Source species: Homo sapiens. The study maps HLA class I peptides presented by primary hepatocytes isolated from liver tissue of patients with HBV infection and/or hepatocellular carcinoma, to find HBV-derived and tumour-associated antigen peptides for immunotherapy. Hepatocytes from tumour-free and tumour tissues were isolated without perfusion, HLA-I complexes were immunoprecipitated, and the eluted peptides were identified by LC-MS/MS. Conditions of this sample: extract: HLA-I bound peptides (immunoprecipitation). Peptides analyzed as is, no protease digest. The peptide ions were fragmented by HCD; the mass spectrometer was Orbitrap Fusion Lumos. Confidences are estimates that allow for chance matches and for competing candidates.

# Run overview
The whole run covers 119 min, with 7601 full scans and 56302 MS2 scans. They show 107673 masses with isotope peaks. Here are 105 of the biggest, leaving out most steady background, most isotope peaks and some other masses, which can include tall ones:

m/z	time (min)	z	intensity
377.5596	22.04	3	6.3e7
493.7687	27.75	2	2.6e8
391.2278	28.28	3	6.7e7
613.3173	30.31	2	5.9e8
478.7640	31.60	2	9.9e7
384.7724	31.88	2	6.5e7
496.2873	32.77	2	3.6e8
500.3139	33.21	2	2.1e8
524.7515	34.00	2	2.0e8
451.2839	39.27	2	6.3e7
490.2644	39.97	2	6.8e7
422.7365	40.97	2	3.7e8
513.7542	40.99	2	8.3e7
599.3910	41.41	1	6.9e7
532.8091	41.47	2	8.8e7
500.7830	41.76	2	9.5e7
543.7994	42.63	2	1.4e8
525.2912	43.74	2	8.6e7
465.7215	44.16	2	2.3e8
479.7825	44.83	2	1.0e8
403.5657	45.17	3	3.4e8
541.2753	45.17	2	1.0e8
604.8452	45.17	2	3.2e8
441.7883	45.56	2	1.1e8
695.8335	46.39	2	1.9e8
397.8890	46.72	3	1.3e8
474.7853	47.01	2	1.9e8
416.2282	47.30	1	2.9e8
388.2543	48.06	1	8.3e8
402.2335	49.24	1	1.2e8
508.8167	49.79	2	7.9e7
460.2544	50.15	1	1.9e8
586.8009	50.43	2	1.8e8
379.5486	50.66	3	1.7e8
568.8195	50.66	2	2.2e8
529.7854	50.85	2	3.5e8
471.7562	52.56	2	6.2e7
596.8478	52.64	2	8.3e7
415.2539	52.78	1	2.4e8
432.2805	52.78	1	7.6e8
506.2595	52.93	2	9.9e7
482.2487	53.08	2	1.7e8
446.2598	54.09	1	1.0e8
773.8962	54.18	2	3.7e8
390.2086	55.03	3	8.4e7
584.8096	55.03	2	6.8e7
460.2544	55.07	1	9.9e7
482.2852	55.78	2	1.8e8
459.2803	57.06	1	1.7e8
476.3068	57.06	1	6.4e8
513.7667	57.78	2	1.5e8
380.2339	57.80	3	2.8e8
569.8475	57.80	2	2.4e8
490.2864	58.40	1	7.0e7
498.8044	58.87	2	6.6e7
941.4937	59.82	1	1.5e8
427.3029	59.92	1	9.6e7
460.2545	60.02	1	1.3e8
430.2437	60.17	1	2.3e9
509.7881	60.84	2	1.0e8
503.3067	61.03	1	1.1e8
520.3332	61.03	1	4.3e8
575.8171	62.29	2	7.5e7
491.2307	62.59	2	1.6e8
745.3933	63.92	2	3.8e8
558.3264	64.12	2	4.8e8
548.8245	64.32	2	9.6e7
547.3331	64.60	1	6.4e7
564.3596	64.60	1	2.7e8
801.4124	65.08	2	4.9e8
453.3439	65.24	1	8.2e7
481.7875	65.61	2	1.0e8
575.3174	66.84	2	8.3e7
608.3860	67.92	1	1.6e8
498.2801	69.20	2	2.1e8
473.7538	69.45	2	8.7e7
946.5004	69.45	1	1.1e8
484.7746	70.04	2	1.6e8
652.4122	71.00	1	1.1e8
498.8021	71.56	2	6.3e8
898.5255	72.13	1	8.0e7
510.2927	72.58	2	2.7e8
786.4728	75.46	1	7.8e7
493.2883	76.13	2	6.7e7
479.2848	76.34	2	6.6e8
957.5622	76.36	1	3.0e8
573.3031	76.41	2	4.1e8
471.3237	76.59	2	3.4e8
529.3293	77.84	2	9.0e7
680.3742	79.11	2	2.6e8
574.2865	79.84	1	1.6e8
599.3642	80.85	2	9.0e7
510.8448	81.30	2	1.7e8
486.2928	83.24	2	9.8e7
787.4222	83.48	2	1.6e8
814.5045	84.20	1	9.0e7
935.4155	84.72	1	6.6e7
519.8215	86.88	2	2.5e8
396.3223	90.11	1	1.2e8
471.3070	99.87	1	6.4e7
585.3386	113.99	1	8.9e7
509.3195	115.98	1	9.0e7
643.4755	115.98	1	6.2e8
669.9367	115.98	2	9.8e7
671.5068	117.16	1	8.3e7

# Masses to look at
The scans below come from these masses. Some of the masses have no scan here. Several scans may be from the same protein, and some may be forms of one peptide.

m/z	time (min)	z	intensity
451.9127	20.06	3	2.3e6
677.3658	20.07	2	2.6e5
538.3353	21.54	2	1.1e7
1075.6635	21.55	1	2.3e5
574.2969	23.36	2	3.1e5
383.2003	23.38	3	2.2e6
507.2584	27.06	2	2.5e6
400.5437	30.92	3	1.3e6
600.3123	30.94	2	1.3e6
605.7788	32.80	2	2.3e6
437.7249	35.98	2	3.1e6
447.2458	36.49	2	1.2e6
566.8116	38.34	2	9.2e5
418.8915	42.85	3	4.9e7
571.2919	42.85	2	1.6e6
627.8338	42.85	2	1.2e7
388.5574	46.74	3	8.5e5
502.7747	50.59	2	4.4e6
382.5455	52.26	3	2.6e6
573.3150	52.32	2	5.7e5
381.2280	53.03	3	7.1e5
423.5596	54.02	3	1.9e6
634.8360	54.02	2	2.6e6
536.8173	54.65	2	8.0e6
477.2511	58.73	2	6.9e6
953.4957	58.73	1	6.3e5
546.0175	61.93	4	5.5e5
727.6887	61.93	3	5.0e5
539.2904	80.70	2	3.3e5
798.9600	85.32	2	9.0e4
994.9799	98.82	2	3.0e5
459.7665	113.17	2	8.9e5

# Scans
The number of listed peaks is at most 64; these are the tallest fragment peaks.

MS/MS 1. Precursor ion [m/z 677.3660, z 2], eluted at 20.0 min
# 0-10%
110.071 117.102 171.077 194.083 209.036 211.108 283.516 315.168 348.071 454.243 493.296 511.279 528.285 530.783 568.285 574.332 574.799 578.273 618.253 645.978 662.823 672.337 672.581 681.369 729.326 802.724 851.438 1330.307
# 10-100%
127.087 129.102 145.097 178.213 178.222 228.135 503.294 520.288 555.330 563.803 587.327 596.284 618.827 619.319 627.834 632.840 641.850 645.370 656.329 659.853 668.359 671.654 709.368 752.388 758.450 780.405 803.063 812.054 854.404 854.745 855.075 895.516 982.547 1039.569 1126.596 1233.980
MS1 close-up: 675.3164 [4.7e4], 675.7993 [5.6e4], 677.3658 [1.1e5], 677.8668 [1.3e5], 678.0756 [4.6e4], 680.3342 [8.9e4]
Fragment matches:
110.071 immonium H
211.108 b2-NH3
228.135 b2
315.168 b3
503.294 y4
511.279 y10-H2O 2+
520.288 y10 2+
563.803 y11 2+
568.285 a6
574.332 y5
578.273 b6-H2O
596.284 b6
618.827 y12-H2O 2+
619.319 y12-NH3 2+
627.834 y12 2+
632.840 b12 2+
645.370 y6
668.359 precursor-H2O 2+
681.369 a7
709.368 b7
758.450 y7
780.405 b8
851.438 b9
895.516 y8
982.547 y9
1039.569 y10
1126.596 y11
Call: VQSGSHLAAREKA
Estimated probability: 99%
Also possible: none in contention
Protein: Catalase (CAT, P04040)

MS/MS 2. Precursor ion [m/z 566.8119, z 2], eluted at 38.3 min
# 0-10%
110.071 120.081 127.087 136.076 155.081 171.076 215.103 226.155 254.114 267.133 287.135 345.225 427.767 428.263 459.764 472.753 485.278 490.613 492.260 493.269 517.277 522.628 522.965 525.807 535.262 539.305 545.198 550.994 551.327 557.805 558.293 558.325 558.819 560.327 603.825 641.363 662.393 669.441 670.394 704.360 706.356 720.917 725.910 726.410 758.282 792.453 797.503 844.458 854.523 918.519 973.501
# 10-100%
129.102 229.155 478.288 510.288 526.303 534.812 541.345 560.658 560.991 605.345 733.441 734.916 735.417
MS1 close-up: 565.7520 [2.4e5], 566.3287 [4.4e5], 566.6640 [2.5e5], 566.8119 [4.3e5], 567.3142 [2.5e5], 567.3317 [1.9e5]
Fragment matches:
215.103 b2
254.114 b3-H2O
345.225 y3
427.767 y8-CH4SO 2+
428.263 y4-CH4SO
459.764 y8 2+
472.753 b8 2+
478.288 y9-CH4SO 2+
492.260 y4
510.288 y9 2+
534.812 precursor-CH4SO 2+
541.345 y5-CH4SO
557.805 precursor-H2O 2+
558.293 precursor-NH3 2+
605.345 y5
641.363 b6
669.441 y6-CH4SO
733.441 y6
797.503 y7-CH4SO
854.523 y8-CH4SO
918.519 y8
Call: [+42.0106]-ATGQKLM[+15.9949]RAV
Estimated probability: 99%
Also possible: none in contention
Protein: Quinone oxidoreductase (CRYZ, Q08257)

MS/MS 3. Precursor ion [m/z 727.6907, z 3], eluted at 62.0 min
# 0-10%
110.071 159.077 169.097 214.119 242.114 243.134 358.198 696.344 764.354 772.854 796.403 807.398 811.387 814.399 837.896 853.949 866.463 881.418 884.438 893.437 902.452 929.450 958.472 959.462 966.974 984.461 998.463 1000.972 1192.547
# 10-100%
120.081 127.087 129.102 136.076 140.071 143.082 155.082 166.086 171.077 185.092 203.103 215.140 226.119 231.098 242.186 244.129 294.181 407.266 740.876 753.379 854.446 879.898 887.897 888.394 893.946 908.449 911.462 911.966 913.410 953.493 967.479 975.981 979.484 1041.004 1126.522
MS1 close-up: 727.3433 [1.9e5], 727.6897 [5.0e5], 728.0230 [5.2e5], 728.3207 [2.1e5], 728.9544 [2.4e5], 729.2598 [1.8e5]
Fragment matches:
110.071 immonium H
120.081 immonium F
166.086 y1
203.103 a2
231.098 b2
294.181 y2
407.266 y3
753.379 y7
853.949 y15 2+
854.446 y15 2+ M+1
866.463 y8
887.897 b16 2+
888.394 b16 2+ M+1
902.452 y16-H2O 2+
911.462 y16 2+
911.966 y16 2+ M+1
953.493 y9
966.974 y17-H2O 2+
967.479 y17-H2O 2+ M+1
975.981 y17 2+
Call: TEEDLNNHFKSLGSSDLKF
Estimated probability: 99%
Also possible: none in contention
Protein: 3-hydroxyisobutyryl-CoA hydrolase, mitochondrial (HIBCH, Q6NVY1)

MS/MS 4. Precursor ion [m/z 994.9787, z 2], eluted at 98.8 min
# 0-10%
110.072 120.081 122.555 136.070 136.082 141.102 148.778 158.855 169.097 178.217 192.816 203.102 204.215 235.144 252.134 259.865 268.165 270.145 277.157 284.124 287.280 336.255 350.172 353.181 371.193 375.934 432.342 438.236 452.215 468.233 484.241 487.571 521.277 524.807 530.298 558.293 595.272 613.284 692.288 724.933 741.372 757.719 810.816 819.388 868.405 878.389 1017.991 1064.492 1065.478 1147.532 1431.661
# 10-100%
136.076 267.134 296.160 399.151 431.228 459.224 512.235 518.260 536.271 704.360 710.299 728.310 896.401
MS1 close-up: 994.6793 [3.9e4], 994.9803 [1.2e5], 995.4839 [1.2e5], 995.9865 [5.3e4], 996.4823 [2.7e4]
Fragment matches: no assignments
Call: no reliable match

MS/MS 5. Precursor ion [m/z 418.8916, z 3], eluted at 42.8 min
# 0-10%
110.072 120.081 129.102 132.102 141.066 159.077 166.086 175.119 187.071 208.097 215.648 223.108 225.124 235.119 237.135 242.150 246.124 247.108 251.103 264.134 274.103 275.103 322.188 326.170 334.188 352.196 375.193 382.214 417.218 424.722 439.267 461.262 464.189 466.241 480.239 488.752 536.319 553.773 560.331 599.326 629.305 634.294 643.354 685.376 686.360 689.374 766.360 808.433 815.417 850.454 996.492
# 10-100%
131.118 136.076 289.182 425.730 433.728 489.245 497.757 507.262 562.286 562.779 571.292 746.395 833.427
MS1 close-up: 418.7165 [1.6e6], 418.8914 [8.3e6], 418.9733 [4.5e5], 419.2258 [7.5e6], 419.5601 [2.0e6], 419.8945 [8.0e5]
Fragment matches:
120.081 immonium F
136.076 immonium Y
159.077 int GE-CO
166.086 y1
187.071 int GE
223.108 int YS-CO
225.124 b2-NH3
242.150 b2
251.103 int YS
274.103 int SGE
289.182 y4 2+
322.188 y2
382.214 y6 2+
417.218 y7-NH3 2+
425.730 y7 2+
461.262 y3-NH3
507.262 y8 2+
560.331 y4-NH3
562.286 y9-H2O 2+
562.779 y9-NH3 2+
571.292 y9 2+
689.374 y5-NH3
746.395 y6-NH3
833.427 y7-NH3
850.454 y7
996.492 y8-NH3
Call: IQYSGEVRRF
Estimated probability: 99%
Also possible: none in contention
Protein: Catalase (CAT, P04040)

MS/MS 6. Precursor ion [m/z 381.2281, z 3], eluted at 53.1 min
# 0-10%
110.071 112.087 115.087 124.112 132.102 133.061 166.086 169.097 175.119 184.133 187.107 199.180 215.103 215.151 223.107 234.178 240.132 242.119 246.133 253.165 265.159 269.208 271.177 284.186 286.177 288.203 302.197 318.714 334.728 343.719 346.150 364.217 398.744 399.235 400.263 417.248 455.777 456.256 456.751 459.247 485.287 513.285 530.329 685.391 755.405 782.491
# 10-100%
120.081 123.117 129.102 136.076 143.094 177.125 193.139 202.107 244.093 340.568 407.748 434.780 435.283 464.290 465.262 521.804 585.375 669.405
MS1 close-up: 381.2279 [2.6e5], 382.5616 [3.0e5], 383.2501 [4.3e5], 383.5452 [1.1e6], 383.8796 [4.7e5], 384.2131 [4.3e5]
Fragment matches:
112.087 immonium R-NH3
132.102 y1
187.107 a2
215.103 b2
271.177 y2-NH3
288.203 y2
343.719 y5 2+
399.235 y3-H2O
400.263 y6 2+
417.248 y3
455.777 y7-NH3 2+
464.290 y7 2+
513.285 y8-NH3 2+
521.804 y8 2+
530.329 y4
669.405 y5-NH3
782.491 y6-NH3
Call: VDQLRLERL
Estimated probability: 99%
Also possible: none in contention
Protein: Fragile X messenger ribonucleoprotein 1 (FMR1, Q06787)

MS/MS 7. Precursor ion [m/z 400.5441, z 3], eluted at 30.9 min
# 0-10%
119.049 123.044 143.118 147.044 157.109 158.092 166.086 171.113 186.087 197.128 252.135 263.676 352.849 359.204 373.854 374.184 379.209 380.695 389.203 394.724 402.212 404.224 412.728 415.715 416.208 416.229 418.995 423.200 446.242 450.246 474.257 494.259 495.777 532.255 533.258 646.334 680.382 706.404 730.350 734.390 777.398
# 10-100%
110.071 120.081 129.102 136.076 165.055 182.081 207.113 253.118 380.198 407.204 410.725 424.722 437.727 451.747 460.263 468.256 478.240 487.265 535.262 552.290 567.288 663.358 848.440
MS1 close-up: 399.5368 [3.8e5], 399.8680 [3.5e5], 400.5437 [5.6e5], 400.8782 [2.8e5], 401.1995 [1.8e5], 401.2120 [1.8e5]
Fragment matches:
136.076 immonium Y
143.118 int AV-CO
158.092 int NA-CO
171.113 int AV
182.081 y1
186.087 int NA
253.118 y2
379.209 a3
380.198 b7-H2O 2+
389.203 b7 2+
407.204 b3
415.715 b8-H2O 2+
416.208 b8-NH3 2+
424.722 b8 2+
450.246 a4
474.257 b9 2+
478.240 b4
535.262 b5
646.334 b6-NH3
663.358 b6
777.398 b7
848.440 b8
Call: RSYAGKNAVAY
Estimated probability: 99%
Also possible: none in contention
Protein: Protein mono-ADP-ribosyltransferase PARP14 (PARP14, Q460N5)

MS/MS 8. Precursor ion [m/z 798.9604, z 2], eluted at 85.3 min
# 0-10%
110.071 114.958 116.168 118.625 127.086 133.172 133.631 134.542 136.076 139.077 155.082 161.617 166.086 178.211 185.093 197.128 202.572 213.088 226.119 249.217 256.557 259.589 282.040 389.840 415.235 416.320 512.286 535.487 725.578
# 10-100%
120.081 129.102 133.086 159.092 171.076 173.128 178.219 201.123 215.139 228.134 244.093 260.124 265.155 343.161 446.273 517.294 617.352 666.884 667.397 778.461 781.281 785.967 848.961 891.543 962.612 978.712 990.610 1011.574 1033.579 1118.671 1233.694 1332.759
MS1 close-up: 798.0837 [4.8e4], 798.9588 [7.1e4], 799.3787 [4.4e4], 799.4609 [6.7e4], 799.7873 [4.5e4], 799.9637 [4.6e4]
Fragment matches:
120.081 immonium F
127.086 int GP-CO
155.082 int GP
166.086 y1
173.128 a2
201.123 b2
228.134 int VQ
244.093 int QD
265.155 y2
343.161 int VQD
446.273 b9 2+
617.352 b12 2+
666.884 b13 2+
778.461 b8
891.543 b9
962.612 a10
990.610 b10
1118.671 b11
1233.694 b12
1332.759 b13
Call: TVGPRGPLLVQDVVF
Estimated probability: 99%
Also possible: none in contention
Protein: Catalase (CAT, P04040)

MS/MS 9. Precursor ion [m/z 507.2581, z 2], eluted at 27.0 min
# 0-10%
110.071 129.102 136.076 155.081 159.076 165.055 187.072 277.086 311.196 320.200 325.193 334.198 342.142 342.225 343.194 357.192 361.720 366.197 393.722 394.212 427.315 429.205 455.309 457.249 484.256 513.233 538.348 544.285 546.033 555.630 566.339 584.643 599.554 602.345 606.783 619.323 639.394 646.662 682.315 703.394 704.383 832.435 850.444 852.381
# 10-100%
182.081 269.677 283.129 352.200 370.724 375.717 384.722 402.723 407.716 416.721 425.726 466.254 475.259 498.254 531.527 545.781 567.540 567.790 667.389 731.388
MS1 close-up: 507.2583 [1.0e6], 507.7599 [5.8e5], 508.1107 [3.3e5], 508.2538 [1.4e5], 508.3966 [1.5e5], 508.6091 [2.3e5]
Fragment matches:
136.076 immonium Y
182.081 y1
283.129 y2
342.225 b3
357.192 b6-H2O 2+
366.197 b6 2+
407.716 b7-H2O 2+
416.721 b7 2+
427.315 a4
429.205 y7 2+
455.309 b4
475.259 precursor-CH4SO 2+
498.254 precursor-H2O 2+
538.348 b5-CH4SO
602.345 b5
667.389 b6-CH4SO
703.394 a6
731.388 b6
832.435 b7
Call: RGKLM[+15.9949]ETY
Estimated probability: 99%
Also possible: none in contention
Protein: T-cell immunoglobulin and mucin domain-containing protein 4 (TIMD4, Q96H15)

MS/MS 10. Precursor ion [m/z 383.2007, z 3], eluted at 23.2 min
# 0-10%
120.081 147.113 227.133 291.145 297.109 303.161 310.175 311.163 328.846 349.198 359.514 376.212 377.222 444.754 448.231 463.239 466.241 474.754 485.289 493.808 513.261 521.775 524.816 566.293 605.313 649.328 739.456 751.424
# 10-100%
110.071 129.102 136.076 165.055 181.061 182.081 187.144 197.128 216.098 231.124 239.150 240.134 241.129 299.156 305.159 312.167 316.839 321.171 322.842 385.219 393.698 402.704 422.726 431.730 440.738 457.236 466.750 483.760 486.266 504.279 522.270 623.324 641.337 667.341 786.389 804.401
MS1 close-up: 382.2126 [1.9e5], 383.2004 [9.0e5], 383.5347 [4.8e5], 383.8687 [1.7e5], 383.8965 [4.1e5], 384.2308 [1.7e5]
Fragment matches:
110.071 immonium H
136.076 immonium Y
182.081 y1
216.098 b2
241.129 b4 2+
297.109 y2
385.219 int RLD
393.698 y6-H2O 2+
402.704 y6 2+
463.239 b4-H2O
466.750 y7 2+
474.754 b8-H2O 2+
483.760 b8 2+
486.266 int TRLD
521.775 y8-H2O 2+
522.270 y8-NH3 2+
566.293 y4
649.328 y5-H2O
667.341 y5
786.389 y6-H2O
804.401 y6
Call: SQKHTRLDY
Estimated probability: 99%
Also possible: none in contention
Protein: T-cell immunoglobulin and mucin domain-containing protein 4 (TIMD4, Q96H15)

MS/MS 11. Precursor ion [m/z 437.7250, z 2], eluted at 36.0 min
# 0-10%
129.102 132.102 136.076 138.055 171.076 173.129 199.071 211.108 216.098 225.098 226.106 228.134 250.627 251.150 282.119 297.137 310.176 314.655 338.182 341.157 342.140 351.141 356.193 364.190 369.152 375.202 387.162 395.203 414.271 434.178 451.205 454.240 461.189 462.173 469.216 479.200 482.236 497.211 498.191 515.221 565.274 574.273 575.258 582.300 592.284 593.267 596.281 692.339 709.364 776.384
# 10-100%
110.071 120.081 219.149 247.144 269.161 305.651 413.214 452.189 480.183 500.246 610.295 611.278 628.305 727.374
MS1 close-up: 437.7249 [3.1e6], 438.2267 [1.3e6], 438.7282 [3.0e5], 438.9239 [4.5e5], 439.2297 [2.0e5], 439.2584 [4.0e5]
Fragment matches:
110.071 immonium H
120.081 immonium F
132.102 y1
216.098 int QS
219.149 a2
225.098 int SH
228.134 int VQ
247.144 b2
250.627 y5 2+
251.150 y2-H2O
269.161 y2
282.119 int GSH
305.651 y6-H2O 2+
314.655 y6 2+
338.182 y3-H2O
356.193 y3
364.190 y7 2+
369.152 int SGSH
375.202 b3
395.203 y4-H2O
413.214 y4
482.236 y5-H2O
500.246 y5
610.295 y6-H2O
611.278 y6-NH3
628.305 y6
709.364 y7-H2O
727.374 y7
Call: FVQSGSHL
Estimated probability: 99%
Also possible: none in contention
Protein: Catalase (CAT, P04040)

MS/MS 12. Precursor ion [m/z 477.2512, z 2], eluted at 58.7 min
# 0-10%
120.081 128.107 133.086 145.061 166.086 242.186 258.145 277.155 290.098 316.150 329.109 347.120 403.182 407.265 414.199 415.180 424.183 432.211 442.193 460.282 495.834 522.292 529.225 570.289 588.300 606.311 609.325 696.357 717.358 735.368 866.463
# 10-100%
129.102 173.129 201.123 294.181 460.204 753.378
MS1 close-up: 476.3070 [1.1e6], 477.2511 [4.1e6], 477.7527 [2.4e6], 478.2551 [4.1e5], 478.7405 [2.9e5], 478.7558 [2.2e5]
Compared with scan 3, the neutral mass is about 1227.56 Da lighter. Recurring here: that scan's y1, y2, y3, y7 and y8.
Fragment matches:
120.081 immonium F
145.061 int GS
166.086 y1
173.129 a2
201.123 b2
242.186 int LK
258.145 b3
277.155 y2-NH3
290.098 int SSD
294.181 y2
316.150 int SDL
347.120 int GSSD
403.182 int SSDL
407.265 y3
414.199 b5-H2O
432.211 b5
522.292 y4
529.225 b6-H2O
609.325 y5
696.357 y6
735.368 y7-H2O
753.378 y7
866.463 y8
Call: SLGSSDLKF
Estimated probability: 99%
Also possible: none in contention
Protein: 3-hydroxyisobutyryl-CoA hydrolase, mitochondrial (HIBCH, Q6NVY1)

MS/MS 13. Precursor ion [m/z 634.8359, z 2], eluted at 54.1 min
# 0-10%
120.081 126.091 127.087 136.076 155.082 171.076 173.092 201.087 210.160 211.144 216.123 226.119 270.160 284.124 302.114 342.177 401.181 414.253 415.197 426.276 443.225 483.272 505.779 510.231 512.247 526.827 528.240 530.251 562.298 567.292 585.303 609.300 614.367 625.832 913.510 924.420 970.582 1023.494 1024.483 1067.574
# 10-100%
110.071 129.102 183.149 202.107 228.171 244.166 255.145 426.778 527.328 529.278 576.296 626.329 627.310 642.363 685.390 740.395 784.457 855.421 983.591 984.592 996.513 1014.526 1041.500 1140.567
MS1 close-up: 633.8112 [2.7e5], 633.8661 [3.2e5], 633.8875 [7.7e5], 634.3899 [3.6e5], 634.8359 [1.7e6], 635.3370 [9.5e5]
Fragment matches:
110.071 immonium H
210.160 b2-H2O
211.144 b2-NH3
228.171 b2
255.145 y2
302.114 int WD
342.177 y3
401.181 int VWD
414.253 b3
415.197 int WDL
443.225 y4
510.231 int PSTSH
512.247 b4-NH3
529.278 b4
567.292 b10-H2O 2+
576.296 b10 2+
609.300 y6-H2O
614.367 a5
625.832 precursor-H2O 2+
626.329 precursor-H2O 2+ M+1
627.310 y6
642.363 b5
740.395 y7
855.421 y8
996.513 b9-H2O
1014.526 b9
1023.494 y9-H2O
1041.500 y9
1140.567 y10
Call: KVWDLPSTSHV
Estimated probability: 99%
Also possible: none in contention
Protein: T-cell immunoglobulin and mucin domain-containing protein 4 (TIMD4, Q96H15)

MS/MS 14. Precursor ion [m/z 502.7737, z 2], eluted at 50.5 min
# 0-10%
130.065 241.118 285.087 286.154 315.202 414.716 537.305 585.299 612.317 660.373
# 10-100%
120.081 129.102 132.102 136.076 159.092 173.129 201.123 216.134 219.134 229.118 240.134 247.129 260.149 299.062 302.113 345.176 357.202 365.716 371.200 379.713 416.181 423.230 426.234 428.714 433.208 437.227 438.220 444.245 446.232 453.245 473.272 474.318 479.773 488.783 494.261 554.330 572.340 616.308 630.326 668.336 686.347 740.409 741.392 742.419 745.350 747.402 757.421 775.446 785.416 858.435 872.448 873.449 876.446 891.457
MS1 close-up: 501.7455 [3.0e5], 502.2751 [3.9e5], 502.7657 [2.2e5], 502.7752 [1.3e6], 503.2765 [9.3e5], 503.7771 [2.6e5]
Fragment matches:
132.102 y1
159.092 immonium W
216.134 int SK
229.118 y2-H2O
240.134 b2-H2O
241.118 b2-NH3
247.129 y2
286.154 int VW
302.113 int WD
315.202 int SKV
345.176 b3
371.200 b6-NH3 2+
379.713 b6 2+
428.714 b7-NH3 2+
433.208 y3
437.227 b7 2+
444.245 int ESKV
473.272 b4
494.261 precursor-NH3 2+
554.330 b5-H2O
572.340 b5
660.373 y5
740.409 b6-H2O
741.392 b6-NH3
747.402 y6
858.435 y7-H2O
873.449 b7
876.446 y7
Call: KESKVWDL
Estimated probability: 99%
Also possible: none in contention
Protein: T-cell immunoglobulin and mucin domain-containing protein 4 (TIMD4, Q96H15)

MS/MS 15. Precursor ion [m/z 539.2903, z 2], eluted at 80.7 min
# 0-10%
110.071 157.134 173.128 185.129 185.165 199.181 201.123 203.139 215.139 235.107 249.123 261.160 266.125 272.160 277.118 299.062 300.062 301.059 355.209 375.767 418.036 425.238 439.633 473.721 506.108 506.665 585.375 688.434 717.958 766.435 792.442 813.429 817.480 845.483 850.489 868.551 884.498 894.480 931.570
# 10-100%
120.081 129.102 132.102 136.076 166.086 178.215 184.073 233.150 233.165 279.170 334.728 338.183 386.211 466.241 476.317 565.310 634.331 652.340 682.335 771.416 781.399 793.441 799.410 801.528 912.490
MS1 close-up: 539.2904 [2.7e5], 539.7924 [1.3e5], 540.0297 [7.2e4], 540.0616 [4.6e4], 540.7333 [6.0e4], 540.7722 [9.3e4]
Fragment matches:
110.071 immonium H
120.081 immonium F
166.086 y1
173.128 a2
201.123 b2
235.107 int SF
261.160 y2-H2O
266.125 int HQ
279.170 y2
338.183 b3
466.241 b4
565.310 b5
634.331 b6-H2O
652.340 b6
771.416 a7
781.399 b7-H2O
799.410 b7
884.498 a8
894.480 b8-H2O
912.490 b8
Call: SLHQVSFLF
Estimated probability: 99%
Also possible: none in contention
Protein: Catalase (CAT, P04040)

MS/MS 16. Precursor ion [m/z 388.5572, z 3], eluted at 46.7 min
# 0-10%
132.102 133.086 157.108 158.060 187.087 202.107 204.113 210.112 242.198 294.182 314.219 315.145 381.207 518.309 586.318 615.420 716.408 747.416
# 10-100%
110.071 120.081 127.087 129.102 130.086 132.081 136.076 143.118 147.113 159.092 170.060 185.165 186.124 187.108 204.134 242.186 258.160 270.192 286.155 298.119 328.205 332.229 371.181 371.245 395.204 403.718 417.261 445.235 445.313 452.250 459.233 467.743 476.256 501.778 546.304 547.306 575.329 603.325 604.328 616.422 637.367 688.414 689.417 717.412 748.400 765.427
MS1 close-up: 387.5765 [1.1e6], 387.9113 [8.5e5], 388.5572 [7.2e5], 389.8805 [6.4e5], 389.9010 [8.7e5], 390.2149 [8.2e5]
Fragment matches:
120.081 immonium F
129.102 y1-H2O
130.086 y1-NH3
147.113 y1
159.092 immonium W
185.165 a2
294.182 y2
371.245 a3
452.250 y4
467.743 y8-NH3 2+
476.256 y8 2+
637.367 y6
747.416 y7-H2O
748.400 y7-NH3
765.427 y7
Call: LVWQGKGTFK
Estimated probability: 99%
Also possible: none in contention
Protein: Protein mono-ADP-ribosyltransferase PARP14 (PARP14, Q460N5)
Probable co-eluting peptide: RLFEGIIKGK (3+, m/z 387.58): y2 204.134, b2 270.192, y3 332.229, b3 417.261, y4 445.313, b4 546.304, b5 603.325, y6 615.420, b6 716.408

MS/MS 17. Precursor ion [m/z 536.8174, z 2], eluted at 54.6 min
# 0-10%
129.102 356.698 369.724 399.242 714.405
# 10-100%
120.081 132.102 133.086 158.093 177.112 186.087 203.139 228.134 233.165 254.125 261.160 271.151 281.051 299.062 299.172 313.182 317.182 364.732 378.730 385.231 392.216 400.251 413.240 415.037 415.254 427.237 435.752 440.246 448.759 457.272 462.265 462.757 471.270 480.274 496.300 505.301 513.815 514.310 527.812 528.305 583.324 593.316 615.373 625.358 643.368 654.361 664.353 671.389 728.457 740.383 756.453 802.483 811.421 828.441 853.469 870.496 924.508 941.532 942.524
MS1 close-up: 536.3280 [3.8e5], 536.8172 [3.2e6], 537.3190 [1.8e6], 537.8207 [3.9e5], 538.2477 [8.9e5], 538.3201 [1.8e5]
Fragment matches:
120.081 immonium F
132.102 y1
158.093 int NA-CO
186.087 int NA
203.139 y2
228.134 int LN
233.165 int FL-CO
254.125 b2-NH3
261.160 int FL
271.151 b2
299.172 y3-H2O
313.182 b5-H2O 2+
317.182 y3
369.724 b6-H2O 2+
378.730 b6 2+
413.240 y4-NH3
427.237 b7-NH3 2+
435.752 b7 2+
462.265 b8-H2O 2+
462.757 b8-NH3 2+
471.270 b8 2+
496.300 b4
527.812 precursor-H2O 2+
528.305 precursor-NH3 2+
615.373 a5
625.358 b5-H2O
643.368 b5
671.389 int PKFLNA
728.457 a6
756.453 b6
802.483 y7
853.469 b7-NH3
870.496 b7
924.508 b8-NH3
941.532 b8
Call: NRPKFLNAL
Estimated probability: 99%
Also possible: none in contention
Protein: 3-hydroxyisobutyryl-CoA hydrolase, mitochondrial (HIBCH, Q6NVY1)

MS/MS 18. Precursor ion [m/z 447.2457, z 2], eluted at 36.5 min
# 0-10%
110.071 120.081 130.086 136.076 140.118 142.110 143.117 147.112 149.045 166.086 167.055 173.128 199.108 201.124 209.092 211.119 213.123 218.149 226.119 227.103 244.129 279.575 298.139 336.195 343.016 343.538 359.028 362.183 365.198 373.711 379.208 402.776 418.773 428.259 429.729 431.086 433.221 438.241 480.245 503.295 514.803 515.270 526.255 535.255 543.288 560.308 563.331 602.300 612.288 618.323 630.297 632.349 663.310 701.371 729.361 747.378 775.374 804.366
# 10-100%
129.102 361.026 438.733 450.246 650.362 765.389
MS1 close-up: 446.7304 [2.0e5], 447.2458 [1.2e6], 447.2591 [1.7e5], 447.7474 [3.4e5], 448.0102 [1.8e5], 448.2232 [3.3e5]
Fragment matches:
120.081 immonium F
166.086 y1
173.128 int SL-CO
201.124 int SL
226.119 b2-H2O
227.103 b2-NH3
244.129 b2
336.195 b6 2+
362.183 y3-NH3
379.208 y3
428.259 int SLAR
433.221 y4-NH3
438.241 precursor-H2O 2+
438.733 precursor-NH3 2+
450.246 y4
563.331 y5
632.349 y6-H2O
650.362 y6
747.378 y7-H2O
765.389 y7
Call: KDSLARGF
Estimated probability: 99%
Also possible: none in contention
Protein: Folliculin (FLCN, Q8NFG4)

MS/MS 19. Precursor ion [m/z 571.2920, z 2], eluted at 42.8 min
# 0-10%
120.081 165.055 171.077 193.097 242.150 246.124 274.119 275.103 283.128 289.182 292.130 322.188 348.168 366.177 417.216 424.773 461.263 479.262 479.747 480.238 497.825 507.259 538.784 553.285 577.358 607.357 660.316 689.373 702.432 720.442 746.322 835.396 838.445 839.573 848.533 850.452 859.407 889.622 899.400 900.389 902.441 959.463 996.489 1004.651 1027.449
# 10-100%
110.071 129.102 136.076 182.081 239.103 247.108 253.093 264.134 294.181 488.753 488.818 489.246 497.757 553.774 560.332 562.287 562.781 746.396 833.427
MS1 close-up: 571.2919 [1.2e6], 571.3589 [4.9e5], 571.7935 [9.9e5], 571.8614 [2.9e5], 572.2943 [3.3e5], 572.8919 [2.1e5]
Against scan 5, this peptide measures about 113.08 Da lighter. Recurring here: that scan's y2, y4 2+, y7 and y8 2+.
Fragment matches:
120.081 immonium F
136.076 immonium Y
264.134 a2
274.119 b2-H2O
275.103 b2-NH3
289.182 y4 2+
292.130 b2
322.188 y2
417.216 y7-NH3 2+
461.263 y3-NH3
479.747 b8-H2O 2+
480.238 b8-NH3 2+
488.753 b8 2+
507.259 y8 2+
560.332 y4-NH3
562.287 precursor-H2O 2+
562.781 precursor-NH3 2+
577.358 y4
689.373 y5-NH3
746.396 y6-NH3
833.427 y7-NH3
850.452 y7
959.463 b8-NH3
996.489 y8-NH3
Call: QYSGEVRRF
Estimated probability: 95%
Also possible: none in contention
Protein: Catalase (CAT, P04040)

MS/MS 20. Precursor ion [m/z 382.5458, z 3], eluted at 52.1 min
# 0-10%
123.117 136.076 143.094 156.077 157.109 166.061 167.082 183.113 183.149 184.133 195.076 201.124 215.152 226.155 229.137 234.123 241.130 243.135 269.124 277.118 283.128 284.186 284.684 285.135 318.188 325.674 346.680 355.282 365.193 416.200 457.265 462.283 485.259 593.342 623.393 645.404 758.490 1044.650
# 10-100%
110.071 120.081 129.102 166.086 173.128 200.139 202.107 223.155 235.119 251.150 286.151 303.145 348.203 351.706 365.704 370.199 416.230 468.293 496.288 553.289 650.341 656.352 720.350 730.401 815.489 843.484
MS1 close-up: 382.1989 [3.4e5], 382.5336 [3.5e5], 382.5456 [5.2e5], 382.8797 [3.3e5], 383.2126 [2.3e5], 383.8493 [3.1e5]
Fragment matches:
110.071 immonium H
120.081 immonium F
166.086 y1
223.155 int HL-CO
235.119 int PH
251.150 int HL
269.124 b2-NH3
285.135 y2-H2O
286.151 b2
303.145 y2
325.674 y5 2+
348.203 int LPH
365.193 b3-H2O
365.704 b6 2+
416.230 y3
468.293 a4
485.259 int PHLH
496.288 b4
553.289 y4
593.342 b5
650.341 y5
730.401 b6
815.489 a7
843.484 b7
Call: REPLPHLHF
Estimated probability: 99%
Also possible: none in contention
Protein: NAD-dependent protein deacetylase sirtuin-1 (SIRT1, Q96EB6)

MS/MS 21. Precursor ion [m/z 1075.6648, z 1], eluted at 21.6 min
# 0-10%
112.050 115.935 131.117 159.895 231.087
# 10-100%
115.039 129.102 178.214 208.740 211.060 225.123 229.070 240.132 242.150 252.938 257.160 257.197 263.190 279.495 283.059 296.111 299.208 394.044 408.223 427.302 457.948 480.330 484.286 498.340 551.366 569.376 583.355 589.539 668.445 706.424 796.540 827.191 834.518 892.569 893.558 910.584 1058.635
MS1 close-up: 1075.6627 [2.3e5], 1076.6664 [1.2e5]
Fragment matches:
242.150 b2
257.160 int QK
257.197 int KK
299.208 int KAV
408.223 y3
427.302 int KKAV
480.330 b4-H2O
498.340 b4
551.366 b5-H2O
569.376 b5
668.445 b6
706.424 y6
796.540 b7
834.518 y7
892.569 b8-H2O
893.558 b8-NH3
910.584 b8
1058.635 precursor-NH3
Call: IQKKAVKNF
Estimated probability: 99%
Also possible: none in contention
Protein: Catalase (CAT, P04040)

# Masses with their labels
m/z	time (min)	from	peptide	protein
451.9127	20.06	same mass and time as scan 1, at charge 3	VQSGSHLAAREKA	CAT
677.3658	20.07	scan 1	VQSGSHLAAREKA	CAT
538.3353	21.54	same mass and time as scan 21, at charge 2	IQKKAVKNF	CAT
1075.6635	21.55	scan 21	IQKKAVKNF	CAT
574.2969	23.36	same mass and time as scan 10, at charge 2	SQKHTRLDY	TIMD4
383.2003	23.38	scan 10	SQKHTRLDY	TIMD4
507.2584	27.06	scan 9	RGKLM[+15.9949]ETY	TIMD4
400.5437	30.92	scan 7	RSYAGKNAVAY	PARP14
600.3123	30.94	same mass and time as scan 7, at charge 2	RSYAGKNAVAY	PARP14
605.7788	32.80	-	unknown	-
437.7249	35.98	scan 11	FVQSGSHL	CAT
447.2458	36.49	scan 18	KDSLARGF	FLCN
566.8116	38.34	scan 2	[+42.0106]-ATGQKLM[+15.9949]RAV	CRYZ
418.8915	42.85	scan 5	IQYSGEVRRF	CAT
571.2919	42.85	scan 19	QYSGEVRRF	CAT
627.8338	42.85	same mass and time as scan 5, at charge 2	IQYSGEVRRF	CAT
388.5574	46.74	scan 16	LVWQGKGTFK	PARP14
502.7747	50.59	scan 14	KESKVWDL	TIMD4
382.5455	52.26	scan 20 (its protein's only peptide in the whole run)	REPLPHLHF	SIRT1 (rests on one peptide)
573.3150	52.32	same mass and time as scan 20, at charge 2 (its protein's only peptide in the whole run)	REPLPHLHF	SIRT1 (rests on one peptide)
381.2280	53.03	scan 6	VDQLRLERL	FMR1
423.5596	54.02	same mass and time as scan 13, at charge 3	KVWDLPSTSHV	TIMD4
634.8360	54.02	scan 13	KVWDLPSTSHV	TIMD4
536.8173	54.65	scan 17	NRPKFLNAL	HIBCH
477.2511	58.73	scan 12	SLGSSDLKF	HIBCH
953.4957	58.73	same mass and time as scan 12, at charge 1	SLGSSDLKF	HIBCH
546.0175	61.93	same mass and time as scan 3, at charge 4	TEEDLNNHFKSLGSSDLKF	HIBCH
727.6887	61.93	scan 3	TEEDLNNHFKSLGSSDLKF	HIBCH
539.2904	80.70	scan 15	SLHQVSFLF	CAT
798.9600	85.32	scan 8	TVGPRGPLLVQDVVF	CAT
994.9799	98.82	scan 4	unknown	-
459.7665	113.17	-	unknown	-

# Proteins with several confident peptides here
- Scans 1, 5, 8, 11, 15, 19 and 21: 7 peptides of Catalase (CAT, P04040). These scans cover residues 43-57, 192-200, 423-432, 474-482 and 512-525 of its 527 residues.
- Scans 3, 12 and 17: 3 peptides of 3-hydroxyisobutyryl-CoA hydrolase, mitochondrial (HIBCH, Q6NVY1). These scans cover residues 52-60 and 368-386 of its 386 residues.
- Scans 7 and 16: 2 peptides of Protein mono-ADP-ribosyltransferase PARP14 (PARP14, Q460N5). These scans cover residues 75-84 and 1699-1709 of its 1801 residues.
- Scans 9, 10, 13 and 14: 4 peptides of T-cell immunoglobulin and mucin domain-containing protein 4 (TIMD4, Q96H15). These scans cover residues 253-266, 337-344 and 346-354 of its 378 residues.